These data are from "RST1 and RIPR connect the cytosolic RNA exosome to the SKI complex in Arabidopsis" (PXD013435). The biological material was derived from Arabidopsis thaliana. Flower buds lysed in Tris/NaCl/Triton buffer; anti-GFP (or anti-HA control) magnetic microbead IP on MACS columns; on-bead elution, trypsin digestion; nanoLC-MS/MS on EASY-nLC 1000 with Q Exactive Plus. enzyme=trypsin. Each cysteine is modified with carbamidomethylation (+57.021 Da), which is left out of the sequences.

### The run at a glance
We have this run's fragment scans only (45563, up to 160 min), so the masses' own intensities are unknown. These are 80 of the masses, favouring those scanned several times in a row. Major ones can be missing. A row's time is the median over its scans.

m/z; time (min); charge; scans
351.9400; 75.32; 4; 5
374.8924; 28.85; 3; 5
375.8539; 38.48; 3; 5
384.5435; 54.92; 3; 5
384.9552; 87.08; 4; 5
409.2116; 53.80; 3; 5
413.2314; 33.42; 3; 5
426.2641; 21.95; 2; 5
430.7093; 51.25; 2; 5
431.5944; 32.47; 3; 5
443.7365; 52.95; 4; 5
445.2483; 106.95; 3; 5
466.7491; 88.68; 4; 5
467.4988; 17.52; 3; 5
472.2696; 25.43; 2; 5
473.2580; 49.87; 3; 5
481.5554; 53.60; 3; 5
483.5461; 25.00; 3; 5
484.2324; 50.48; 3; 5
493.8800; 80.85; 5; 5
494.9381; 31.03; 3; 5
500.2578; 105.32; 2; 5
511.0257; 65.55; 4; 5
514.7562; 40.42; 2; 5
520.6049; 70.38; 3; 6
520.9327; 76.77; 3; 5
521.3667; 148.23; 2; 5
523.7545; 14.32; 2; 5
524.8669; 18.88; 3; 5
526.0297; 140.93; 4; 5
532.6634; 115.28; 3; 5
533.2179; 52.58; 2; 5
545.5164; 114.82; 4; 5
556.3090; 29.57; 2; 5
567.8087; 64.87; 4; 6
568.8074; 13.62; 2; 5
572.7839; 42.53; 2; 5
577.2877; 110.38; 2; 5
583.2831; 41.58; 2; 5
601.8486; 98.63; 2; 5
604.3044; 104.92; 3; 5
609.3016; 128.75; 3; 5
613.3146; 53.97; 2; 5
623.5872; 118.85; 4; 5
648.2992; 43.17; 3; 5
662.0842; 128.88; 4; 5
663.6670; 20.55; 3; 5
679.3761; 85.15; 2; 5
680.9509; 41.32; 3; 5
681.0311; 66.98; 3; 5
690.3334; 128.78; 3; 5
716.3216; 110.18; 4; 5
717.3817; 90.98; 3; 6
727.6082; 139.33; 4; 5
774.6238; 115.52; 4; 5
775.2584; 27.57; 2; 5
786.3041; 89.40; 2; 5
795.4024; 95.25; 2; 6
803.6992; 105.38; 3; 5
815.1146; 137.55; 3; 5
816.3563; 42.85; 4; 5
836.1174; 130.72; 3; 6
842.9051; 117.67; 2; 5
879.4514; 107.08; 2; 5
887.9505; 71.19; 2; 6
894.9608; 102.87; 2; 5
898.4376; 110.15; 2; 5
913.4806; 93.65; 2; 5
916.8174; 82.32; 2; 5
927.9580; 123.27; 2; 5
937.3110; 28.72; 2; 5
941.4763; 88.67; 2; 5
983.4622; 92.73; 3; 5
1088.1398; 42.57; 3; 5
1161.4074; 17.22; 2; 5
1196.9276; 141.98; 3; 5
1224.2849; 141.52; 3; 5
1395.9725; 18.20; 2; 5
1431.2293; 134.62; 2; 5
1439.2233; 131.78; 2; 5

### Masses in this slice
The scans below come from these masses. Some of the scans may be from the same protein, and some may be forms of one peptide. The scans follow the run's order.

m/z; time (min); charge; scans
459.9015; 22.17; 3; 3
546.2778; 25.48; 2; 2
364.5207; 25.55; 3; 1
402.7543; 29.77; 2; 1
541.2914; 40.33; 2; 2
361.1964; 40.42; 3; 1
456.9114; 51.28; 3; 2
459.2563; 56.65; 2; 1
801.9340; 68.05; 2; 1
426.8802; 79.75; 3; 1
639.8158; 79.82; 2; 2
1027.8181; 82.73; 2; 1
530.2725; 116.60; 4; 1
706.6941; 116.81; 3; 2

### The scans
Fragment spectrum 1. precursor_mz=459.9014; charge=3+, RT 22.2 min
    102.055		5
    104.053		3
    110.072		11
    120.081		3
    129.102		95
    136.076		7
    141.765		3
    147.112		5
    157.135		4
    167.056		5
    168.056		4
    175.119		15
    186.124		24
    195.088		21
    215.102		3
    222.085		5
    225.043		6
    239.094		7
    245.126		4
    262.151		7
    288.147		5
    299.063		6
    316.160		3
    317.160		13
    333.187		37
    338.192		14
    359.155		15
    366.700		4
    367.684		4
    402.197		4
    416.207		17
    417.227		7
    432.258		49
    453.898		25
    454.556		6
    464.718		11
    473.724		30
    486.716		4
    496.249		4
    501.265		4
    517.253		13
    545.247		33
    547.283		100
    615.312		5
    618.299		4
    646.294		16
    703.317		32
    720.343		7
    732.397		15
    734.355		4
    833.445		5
Proposed peptide: RMQETGKDVASR 99%
Source protein: NAB domain-containing protein (At1g64330, A0A5S9WRX0)
Fragment ions:
102.055	Imm-E
104.053	Imm-M
175.119	y1
186.124	int GK
215.102	int DV
245.126	y2-NH3
262.151	y2
288.147	b2
316.160	y3-NH3
333.187	y3
338.192	y6^2+
359.155	int QET
366.700	y7^2+
402.197	int TGKD
416.207	b3
417.227	y8^2+
432.258	y4
453.898	parent-H2O^3+
464.718	b8-H2O^2+
473.724	b8^2+
517.253	a4
545.247	b4
547.283	y5
618.299	a5
646.294	b5
703.317	b6
732.397	y7
833.445	y8

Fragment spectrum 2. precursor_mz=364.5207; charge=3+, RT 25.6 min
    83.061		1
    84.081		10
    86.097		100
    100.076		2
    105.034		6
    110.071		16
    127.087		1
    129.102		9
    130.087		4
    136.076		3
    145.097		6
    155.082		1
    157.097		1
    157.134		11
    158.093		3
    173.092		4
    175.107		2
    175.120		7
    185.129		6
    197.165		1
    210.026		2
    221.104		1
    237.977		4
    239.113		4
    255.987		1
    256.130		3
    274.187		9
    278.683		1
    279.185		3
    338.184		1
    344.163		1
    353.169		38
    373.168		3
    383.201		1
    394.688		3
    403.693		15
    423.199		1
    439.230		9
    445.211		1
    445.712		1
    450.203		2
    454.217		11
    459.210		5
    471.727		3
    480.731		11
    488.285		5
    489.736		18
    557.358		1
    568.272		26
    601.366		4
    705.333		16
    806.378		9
Proposed peptide: IATTHETYR 99%
Source protein: NAB domain-containing protein (At1g64330, A0A5S9WRX0)
Fragment ions:
86.097	Imm-L/I
110.071	Imm-H
136.076	Imm-Y
145.097	int AT-CO
155.082	int AT-H2O
157.134	a2
158.093	y1-NH3
173.092	int AT
175.120	y1
185.129	b2
221.104	int TH-H2O
239.113	int TH
338.184	y2
344.163	y5-H2O^2+
353.169	y5^2+
394.688	y6-H2O^2+
403.693	y6^2+
439.230	y3
445.211	y7-H2O^2+
454.217	y7^2+
480.731	y8-H2O^2+
489.736	y8^2+
568.272	y4
705.333	y5
806.378	y6

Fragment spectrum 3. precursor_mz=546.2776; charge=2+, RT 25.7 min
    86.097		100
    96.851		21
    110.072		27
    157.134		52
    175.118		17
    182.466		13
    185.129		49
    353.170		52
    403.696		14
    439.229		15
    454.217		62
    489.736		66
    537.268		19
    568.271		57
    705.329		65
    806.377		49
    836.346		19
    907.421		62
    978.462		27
Same neutral mass as scan 2, in a different charge state and at about the same time. Shared peaks include scan 2's y3, y4, y5, y5^2+, y6, y6^2+, y7^2+ and y8^2+.
Proposed peptide: IATTHETYR 99%
Source protein: NAB domain-containing protein (At1g64330, A0A5S9WRX0)
Fragment ions:
86.097	Imm-L/I
110.072	Imm-H
157.134	a2
175.118	y1
185.129	b2
353.170	y5^2+
403.696	y6^2+
439.229	y3
454.217	y7^2+
489.736	y8^2+
537.268	parent-H2O^2+
568.271	y4
705.329	y5
806.377	y6
907.421	y7
978.462	y8

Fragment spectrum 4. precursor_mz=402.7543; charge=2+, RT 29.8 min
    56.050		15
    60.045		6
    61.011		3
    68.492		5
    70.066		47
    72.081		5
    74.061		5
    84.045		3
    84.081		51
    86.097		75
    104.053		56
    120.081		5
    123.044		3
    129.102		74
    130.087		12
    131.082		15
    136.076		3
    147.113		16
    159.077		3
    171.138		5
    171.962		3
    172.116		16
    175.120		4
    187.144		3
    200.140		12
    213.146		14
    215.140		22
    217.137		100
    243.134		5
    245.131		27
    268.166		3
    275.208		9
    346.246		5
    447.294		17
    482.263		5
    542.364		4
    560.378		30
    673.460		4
Proposed peptide: MLLTAKK 99%
Source protein: NAB domain-containing protein (At1g64330, A0A5S9WRX0)
Fragment ions:
74.061	Imm-T
84.081	Imm-K-NH3
86.097	Imm-L/I
104.053	Imm-M
129.102	y1-H2O
130.087	y1-NH3
147.113	y1
187.144	int LT-CO
200.140	int AK
215.140	int LT
217.137	a2
245.131	b2
275.208	y2
346.246	y3
447.294	y4
542.364	y5-H2O
560.378	y5
673.460	y6

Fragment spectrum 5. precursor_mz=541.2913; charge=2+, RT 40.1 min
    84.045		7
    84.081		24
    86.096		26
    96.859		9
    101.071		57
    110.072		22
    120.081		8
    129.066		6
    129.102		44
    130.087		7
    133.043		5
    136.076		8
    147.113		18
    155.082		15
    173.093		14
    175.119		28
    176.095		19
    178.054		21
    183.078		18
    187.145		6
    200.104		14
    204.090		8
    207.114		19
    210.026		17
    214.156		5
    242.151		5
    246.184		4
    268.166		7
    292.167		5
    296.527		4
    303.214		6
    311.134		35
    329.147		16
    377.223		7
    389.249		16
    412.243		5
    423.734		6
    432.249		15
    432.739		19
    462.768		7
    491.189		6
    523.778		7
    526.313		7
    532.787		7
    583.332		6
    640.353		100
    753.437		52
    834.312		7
Proposed peptide: EAQLGGHTLR 99%
Source protein: Putative lipid phosphate phosphatase 3, chloroplastic (LPP3, Q8LFD1)
Fragment ions:
84.045	Imm-E-H2O
86.096	Imm-L/I
101.071	Imm-Q
110.072	Imm-H
173.093	a2
175.119	y1
183.078	b2-H2O
200.104	int AQ
214.156	int QL-CO
242.151	int QL
292.167	y5^2+
311.134	b3-H2O
329.147	b3
377.223	y7^2+
389.249	y3
432.249	y8-H2O^2+
432.739	y8-NH3^2+
526.313	y4
583.332	y5
640.353	y6
753.437	y7

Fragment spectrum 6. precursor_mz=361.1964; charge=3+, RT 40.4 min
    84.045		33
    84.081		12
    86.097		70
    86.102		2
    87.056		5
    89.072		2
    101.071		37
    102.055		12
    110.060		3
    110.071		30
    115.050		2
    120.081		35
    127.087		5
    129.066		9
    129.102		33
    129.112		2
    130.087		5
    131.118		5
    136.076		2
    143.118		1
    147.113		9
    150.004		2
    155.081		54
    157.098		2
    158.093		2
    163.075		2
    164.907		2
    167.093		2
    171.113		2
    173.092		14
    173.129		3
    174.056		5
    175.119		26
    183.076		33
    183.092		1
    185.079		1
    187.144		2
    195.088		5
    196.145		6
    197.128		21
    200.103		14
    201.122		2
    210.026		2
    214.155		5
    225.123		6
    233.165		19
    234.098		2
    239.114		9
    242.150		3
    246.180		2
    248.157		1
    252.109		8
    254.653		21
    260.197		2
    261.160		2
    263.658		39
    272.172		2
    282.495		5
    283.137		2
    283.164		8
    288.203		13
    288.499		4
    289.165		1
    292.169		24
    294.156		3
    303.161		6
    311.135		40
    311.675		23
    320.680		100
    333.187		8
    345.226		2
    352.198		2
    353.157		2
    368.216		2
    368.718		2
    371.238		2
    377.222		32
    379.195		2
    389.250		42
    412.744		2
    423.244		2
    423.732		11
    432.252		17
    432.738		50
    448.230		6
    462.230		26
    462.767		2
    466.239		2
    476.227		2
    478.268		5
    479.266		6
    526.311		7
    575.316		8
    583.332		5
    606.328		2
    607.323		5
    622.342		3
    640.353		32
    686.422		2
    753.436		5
Same neutral mass as scan 5, in a different charge state and at about the same time. Recurring here: that scan's y1, y3, y4, y5, y5^2+, y6, y7 and y7^2+.
Proposed peptide: EAQLGGHTLR 99%
Source protein: Putative lipid phosphate phosphatase 3, chloroplastic (LPP3, Q8LFD1)
Fragment ions:
84.045	Imm-E-H2O
86.097	Imm-L/I
87.056	int GG-CO
101.071	Imm-Q
102.055	a1
110.071	Imm-H
115.050	int GG
129.112	Imm-R
143.118	int LG-CO
158.093	y1-NH3
167.093	int GH-CO
171.113	int LG
173.092	a2
175.119	y1
183.076	b2-H2O
195.088	int GH
200.103	int AQ
214.155	int QL-CO
239.114	int HT
242.150	int QL
252.109	int GGH
254.653	y4-H2O^2+
263.658	y4^2+
283.164	y5-H2O^2+
288.203	y2
292.169	y5^2+
311.135	b3-H2O
311.675	y6-H2O^2+
320.680	y6^2+
352.198	int HTL
353.157	int GGHT
368.216	y7-H2O^2+
371.238	y3-H2O
377.222	y7^2+
389.250	y3
432.738	y8-NH3^2+
526.311	y4
583.332	y5
622.342	y6-H2O
640.353	y6
753.436	y7

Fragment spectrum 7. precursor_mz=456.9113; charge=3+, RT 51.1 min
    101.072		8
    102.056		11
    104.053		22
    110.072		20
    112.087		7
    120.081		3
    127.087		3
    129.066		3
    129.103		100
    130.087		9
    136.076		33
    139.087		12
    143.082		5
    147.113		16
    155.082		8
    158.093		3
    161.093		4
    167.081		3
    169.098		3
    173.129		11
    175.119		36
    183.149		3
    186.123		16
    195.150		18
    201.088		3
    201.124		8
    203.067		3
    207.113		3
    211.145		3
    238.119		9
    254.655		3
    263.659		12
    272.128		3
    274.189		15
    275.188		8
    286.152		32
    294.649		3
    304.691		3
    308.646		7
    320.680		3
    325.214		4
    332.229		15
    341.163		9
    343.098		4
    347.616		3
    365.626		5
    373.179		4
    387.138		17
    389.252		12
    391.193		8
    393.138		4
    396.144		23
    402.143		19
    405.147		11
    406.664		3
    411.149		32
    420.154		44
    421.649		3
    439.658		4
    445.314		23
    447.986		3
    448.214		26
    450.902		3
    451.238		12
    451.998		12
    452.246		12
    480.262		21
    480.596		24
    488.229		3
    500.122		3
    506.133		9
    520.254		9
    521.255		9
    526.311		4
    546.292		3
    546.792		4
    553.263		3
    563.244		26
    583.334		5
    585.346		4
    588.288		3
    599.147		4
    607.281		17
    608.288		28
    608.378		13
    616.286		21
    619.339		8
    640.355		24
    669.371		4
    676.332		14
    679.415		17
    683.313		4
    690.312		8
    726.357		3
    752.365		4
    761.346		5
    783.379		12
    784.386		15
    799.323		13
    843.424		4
Against scan 5, this peptide measures about 287.14 Da heavier. Recurring here: scan 5's y1, y3, y4, y5 and y6. Moved by the same mass: that scan's b3 to 616.286 (b5 here).
Proposed peptide: MREAQLGGHTLR 99%
Source protein: Putative lipid phosphate phosphatase 3, chloroplastic (LPP3, Q8LFD1)
Fragment ions:
101.072	Imm-Q
102.056	Imm-E
104.053	Imm-M
110.072	Imm-H
112.087	Imm-R-NH3
158.093	y1-NH3
175.119	y1
186.123	y3-H2O^2+
254.655	y4-H2O^2+
263.659	y4^2+
308.646	b5^2+
320.680	y6^2+
389.252	y3
450.902	parent-H2O^3+
451.238	parent-NH3^3+
488.229	b4
526.311	y4
583.334	y5
616.286	b5
619.339	y11^2+
640.355	y6
843.424	b8

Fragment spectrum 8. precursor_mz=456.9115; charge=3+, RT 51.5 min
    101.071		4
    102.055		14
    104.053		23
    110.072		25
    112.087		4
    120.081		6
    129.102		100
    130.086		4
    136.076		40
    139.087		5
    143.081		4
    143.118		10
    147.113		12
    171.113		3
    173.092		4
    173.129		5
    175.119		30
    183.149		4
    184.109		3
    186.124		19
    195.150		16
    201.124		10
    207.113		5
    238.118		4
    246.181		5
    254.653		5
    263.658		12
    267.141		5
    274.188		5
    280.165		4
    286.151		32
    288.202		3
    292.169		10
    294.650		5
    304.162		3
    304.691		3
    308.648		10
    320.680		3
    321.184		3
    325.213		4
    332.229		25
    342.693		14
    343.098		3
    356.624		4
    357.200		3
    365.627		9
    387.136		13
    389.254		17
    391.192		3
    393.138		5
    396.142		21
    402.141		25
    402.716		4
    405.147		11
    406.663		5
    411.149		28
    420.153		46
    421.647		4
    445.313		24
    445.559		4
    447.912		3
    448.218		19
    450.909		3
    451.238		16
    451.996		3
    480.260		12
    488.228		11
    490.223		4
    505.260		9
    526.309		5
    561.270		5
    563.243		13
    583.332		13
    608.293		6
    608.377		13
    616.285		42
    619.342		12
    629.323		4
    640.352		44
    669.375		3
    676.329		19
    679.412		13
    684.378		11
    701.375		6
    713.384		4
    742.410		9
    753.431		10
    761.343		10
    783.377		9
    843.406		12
Same precursor as scan 7 and at about the same time. The peaks in common include scan 7's y1, y3, y4, y4^2+, y5, y6, y6^2+ and y11^2+.
Proposed peptide: MREAQLGGHTLR 99%
Source protein: Putative lipid phosphate phosphatase 3, chloroplastic (LPP3, Q8LFD1)
Fragment ions:
101.071	Imm-Q
102.055	Imm-E
104.053	Imm-M
110.072	Imm-H
112.087	Imm-R-NH3
175.119	y1
186.124	y3-H2O^2+
254.653	y4-H2O^2+
263.658	y4^2+
288.202	y2
292.169	y5^2+
308.648	b5^2+
320.680	y6^2+
389.254	y3
450.909	parent-H2O^3+
451.238	parent-NH3^3+
488.228	b4
526.309	y4
583.332	y5
616.285	b5
619.342	y11^2+
640.352	y6
753.431	y7
843.406	b8

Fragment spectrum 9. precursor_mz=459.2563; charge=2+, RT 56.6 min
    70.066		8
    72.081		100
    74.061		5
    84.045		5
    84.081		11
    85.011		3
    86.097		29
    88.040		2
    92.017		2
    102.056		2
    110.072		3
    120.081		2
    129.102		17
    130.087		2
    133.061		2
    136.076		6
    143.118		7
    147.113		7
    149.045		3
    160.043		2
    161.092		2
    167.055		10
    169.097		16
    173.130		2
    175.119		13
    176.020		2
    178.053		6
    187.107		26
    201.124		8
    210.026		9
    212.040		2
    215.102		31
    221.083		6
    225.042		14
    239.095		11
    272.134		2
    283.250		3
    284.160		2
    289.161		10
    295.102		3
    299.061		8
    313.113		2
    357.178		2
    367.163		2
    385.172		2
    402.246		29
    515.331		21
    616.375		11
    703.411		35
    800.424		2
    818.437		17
Proposed peptide: VDSTILNR 99%
Source protein: NAB domain-containing protein (At1g64330, A0A5S9WRX0)
Fragment ions:
72.081	Imm-V
74.061	Imm-T
86.097	Imm-L/I
88.040	Imm-D
175.119	y1
187.107	a2
215.102	b2
272.134	y2-NH3
289.161	y2
385.172	b4-H2O
402.246	y3
515.331	y4
616.375	y5
703.411	y6
800.424	y7-H2O
818.437	y7

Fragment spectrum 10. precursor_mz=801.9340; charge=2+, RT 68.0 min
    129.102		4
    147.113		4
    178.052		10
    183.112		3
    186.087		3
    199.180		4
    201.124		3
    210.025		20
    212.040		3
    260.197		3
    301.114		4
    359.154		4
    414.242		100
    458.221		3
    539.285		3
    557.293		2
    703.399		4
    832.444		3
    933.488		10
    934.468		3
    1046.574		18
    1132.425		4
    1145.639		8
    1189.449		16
Proposed peptide: VTEQVLTEKEGELK 99%
Source protein: NAB domain-containing protein (At1g64330, A0A5S9WRX0)
Fragment ions:
129.102	y1-H2O
147.113	y1
183.112	b2-H2O
201.124	b2
260.197	y2
359.154	int TEQ
458.221	b4
539.285	b5-H2O
557.293	b5
703.399	y6
832.444	y7
933.488	y8
1046.574	y9
1145.639	y10

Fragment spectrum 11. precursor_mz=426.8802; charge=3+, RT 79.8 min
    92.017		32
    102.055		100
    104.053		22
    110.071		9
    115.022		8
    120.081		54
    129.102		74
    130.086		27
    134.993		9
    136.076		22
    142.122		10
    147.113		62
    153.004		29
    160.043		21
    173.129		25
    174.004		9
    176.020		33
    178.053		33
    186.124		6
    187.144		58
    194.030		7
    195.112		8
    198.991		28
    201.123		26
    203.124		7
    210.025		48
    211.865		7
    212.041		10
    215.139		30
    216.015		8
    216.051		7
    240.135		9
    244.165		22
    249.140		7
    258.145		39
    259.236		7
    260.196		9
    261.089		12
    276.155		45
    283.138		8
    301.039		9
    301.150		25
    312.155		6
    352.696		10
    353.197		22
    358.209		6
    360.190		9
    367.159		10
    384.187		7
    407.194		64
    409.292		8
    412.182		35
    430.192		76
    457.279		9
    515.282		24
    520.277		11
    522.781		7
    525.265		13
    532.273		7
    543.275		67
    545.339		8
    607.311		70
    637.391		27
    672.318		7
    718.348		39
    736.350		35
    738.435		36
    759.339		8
Proposed peptide: KGDEIESLMEK 99%
Source protein: NAB domain-containing protein (At1g64330, A0A5S9WRX0)
Fragment ions:
102.055	Imm-E
104.053	Imm-M
129.102	y1-H2O
130.086	y1-NH3
147.113	y1
173.129	int SL-CO
186.124	b2
201.123	int SL
258.145	y2-H2O
261.089	int ME
276.155	y2
283.138	b3-H2O
301.150	b3
407.194	y3
412.182	b4-H2O
430.192	b4
515.282	a5
520.277	y4
525.265	b5-H2O
543.275	b5
607.311	y5
672.318	b6
718.348	y6-H2O
736.350	y6
759.339	b7

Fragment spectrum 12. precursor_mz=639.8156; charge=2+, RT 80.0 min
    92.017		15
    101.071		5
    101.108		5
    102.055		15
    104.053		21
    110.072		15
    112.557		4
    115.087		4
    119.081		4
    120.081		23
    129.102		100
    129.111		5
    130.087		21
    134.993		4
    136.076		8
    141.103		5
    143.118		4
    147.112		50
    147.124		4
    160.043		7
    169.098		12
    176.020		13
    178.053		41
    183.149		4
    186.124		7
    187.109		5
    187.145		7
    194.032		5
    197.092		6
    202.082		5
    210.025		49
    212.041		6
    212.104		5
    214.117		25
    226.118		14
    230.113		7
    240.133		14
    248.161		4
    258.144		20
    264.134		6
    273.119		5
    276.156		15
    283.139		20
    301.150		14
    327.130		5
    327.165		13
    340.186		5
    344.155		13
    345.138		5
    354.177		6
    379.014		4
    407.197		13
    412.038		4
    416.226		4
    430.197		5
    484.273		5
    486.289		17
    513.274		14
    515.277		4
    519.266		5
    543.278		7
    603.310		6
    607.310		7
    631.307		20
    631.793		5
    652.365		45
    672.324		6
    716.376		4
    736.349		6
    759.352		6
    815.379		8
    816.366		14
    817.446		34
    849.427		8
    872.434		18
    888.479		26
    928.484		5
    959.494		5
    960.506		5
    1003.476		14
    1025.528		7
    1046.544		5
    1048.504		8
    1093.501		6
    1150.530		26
Same neutral mass as scan 11, at another charge and at about the same time. The peaks in common include that scan's b5, b6, b7, y1, y2, y3, y5 and y6.
Proposed peptide: KGDEIESLMEK 99%
Source protein: NAB domain-containing protein (At1g64330, A0A5S9WRX0)
Fragment ions:
101.108	a1
102.055	Imm-E
104.053	Imm-M
129.102	y1-H2O
130.087	y1-NH3
147.112	y1
169.098	b2-NH3
186.124	b2
258.144	y2-H2O
276.156	y2
283.139	b3-H2O
301.150	b3
407.197	y3
430.197	b4
543.278	b5
607.310	y5
631.307	parent-NH3^2+
672.324	b6
736.349	y6
759.352	b7
849.427	y7
872.434	b8
1003.476	b9
1093.501	y9
1150.530	y10

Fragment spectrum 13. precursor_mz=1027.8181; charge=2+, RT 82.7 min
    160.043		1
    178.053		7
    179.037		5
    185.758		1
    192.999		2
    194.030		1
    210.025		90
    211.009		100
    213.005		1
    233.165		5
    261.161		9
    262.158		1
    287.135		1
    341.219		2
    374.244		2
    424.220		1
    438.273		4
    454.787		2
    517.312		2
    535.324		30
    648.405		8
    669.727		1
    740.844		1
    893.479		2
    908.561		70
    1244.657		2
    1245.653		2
Proposed peptide: unknown

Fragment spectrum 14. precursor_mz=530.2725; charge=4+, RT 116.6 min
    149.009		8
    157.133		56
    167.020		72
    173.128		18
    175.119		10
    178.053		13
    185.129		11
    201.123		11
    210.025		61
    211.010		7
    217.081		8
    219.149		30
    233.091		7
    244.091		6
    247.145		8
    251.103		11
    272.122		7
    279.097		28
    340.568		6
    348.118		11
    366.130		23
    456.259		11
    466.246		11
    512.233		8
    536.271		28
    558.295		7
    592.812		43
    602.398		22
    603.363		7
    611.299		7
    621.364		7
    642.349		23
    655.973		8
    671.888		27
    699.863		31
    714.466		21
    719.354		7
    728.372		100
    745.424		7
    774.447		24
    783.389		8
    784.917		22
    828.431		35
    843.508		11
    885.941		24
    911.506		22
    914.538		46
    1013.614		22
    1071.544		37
Proposed peptide: ALYDSLGDVICHGDKSVIR 99%
Source protein: Putative lipid phosphate phosphatase 3, chloroplastic (LPP3, Q8LFD1)
Fragment ions:
157.133	a2
173.128	int SL-CO
175.119	y1
185.129	b2
201.123	int SL
251.103	int YD-CO
272.122	int GDV
279.097	int YD
348.118	int YDS-H2O
366.130	int YDS
456.259	y8^2+
536.271	y9^2+
592.812	y10^2+
602.398	y5
642.349	y11^2+
699.863	y12^2+
728.372	y13^2+
774.447	y7
784.917	y14^2+
828.431	y15^2+
885.941	y16^2+
911.506	y8
1071.544	y9
Likely co-fragmented peptide: VFTDIVAEGLQIKR (3+, m/z 530.31): b2 247.145, y6 714.466, y7 843.508, y8 914.538, y9 1013.614

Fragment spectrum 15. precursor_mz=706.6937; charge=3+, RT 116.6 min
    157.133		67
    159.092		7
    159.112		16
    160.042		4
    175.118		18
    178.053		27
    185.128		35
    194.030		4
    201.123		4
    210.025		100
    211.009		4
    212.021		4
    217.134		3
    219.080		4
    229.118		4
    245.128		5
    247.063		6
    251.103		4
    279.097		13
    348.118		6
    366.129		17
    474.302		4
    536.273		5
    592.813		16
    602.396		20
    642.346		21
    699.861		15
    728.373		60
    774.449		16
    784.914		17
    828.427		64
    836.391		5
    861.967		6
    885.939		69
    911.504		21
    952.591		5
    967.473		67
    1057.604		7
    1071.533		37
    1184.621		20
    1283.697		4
Same neutral mass as scan 14, in a different charge state and at about the same time. Shared peaks include scan 14's y9^2+, y10^2+, y11^2+, y12^2+, y13^2+, y14^2+, y15^2+ and y16^2+.
Proposed peptide: ALYDSLGDVICHGDKSVIR 99%
Source protein: Putative lipid phosphate phosphatase 3, chloroplastic (LPP3, Q8LFD1)
Fragment ions:
157.133	a2
175.118	y1
185.128	b2
201.123	int SL
251.103	int YD-CO
279.097	int YD
348.118	int YDS-H2O
366.129	int YDS
474.302	y4
536.273	y9^2+
592.813	y10^2+
602.396	y5
642.346	y11^2+
699.861	y12^2+
728.373	y13^2+
774.449	y7
784.914	y14^2+
828.427	y15^2+
885.939	y16^2+
911.504	y8
967.473	y17^2+
1071.533	y9
1184.621	y10
1283.697	y11

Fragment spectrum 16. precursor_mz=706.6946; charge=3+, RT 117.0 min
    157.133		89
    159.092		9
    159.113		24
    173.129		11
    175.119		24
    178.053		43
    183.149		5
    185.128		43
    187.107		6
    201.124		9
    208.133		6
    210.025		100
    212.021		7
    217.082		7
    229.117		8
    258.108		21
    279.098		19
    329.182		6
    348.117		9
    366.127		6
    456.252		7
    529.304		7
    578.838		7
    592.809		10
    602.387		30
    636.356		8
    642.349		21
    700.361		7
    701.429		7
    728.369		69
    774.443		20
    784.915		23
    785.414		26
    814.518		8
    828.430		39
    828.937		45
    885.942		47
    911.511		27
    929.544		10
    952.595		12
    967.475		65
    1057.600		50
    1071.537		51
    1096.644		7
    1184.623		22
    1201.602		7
The same neutral mass as scan 14, in a different charge state and at about the same time. Shared peaks include scan 14's y8^2+, y9, y10^2+, y11^2+, y13^2+, y14^2+, y15^2+ and y16^2+.
Proposed peptide: ALYDSLGDVICHGDKSVIR 99%
Source protein: Putative lipid phosphate phosphatase 3, chloroplastic (LPP3, Q8LFD1)
Fragment ions:
157.133	a2
159.113	int SV-CO
173.129	int SL-CO
175.119	y1
185.128	b2
187.107	int SV
201.124	int SL
279.098	int YD
348.117	int YDS-H2O
366.127	int YDS
456.252	y8^2+
592.809	y10^2+
602.387	y5
642.349	y11^2+
728.369	y13^2+
774.443	y7
784.915	y14^2+
785.414	y14^2+ M+1
828.430	y15^2+
828.937	y15^2+ M+1
885.942	y16^2+
911.511	y8
967.475	y17^2+
1071.537	y9
1184.623	y10

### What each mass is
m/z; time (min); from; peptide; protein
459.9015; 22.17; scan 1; RMQETGKDVASR; NAB domain-containing protein (A0A5S9WRX0)
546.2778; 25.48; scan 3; IATTHETYR; NAB domain-containing protein (A0A5S9WRX0)
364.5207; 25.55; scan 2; IATTHETYR; NAB domain-containing protein (A0A5S9WRX0)
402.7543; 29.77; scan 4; MLLTAKK; NAB domain-containing protein (A0A5S9WRX0)
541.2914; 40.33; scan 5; EAQLGGHTLR; LPP3
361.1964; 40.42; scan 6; EAQLGGHTLR; LPP3
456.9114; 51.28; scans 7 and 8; MREAQLGGHTLR; LPP3
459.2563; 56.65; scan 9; VDSTILNR; NAB domain-containing protein (A0A5S9WRX0)
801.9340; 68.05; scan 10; VTEQVLTEKEGELK; NAB domain-containing protein (A0A5S9WRX0)
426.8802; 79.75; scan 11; KGDEIESLMEK; NAB domain-containing protein (A0A5S9WRX0)
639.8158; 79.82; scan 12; KGDEIESLMEK; NAB domain-containing protein (A0A5S9WRX0)
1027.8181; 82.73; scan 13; not assigned; -
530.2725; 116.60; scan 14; ALYDSLGDVICHGDKSVIR; LPP3
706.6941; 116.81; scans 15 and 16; ALYDSLGDVICHGDKSVIR; LPP3

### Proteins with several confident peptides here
- Scans 1, 2, 3, 4, 9, 10, 11 and 12: 6 peptides of NAB domain-containing protein (At1g64330, A0A5S9WRX0). These scans cover residues 322-333, 354-364, 381-394, 411-419, 429-436 and 461-467 of its 555 residues.
- Scans 5, 6, 7, 8, 14, 15 and 16: 3 peptides of Putative lipid phosphate phosphatase 3, chloroplastic (LPP3, Q8LFD1). These scans cover residues 51-62 and 188-206 of its 364 residues.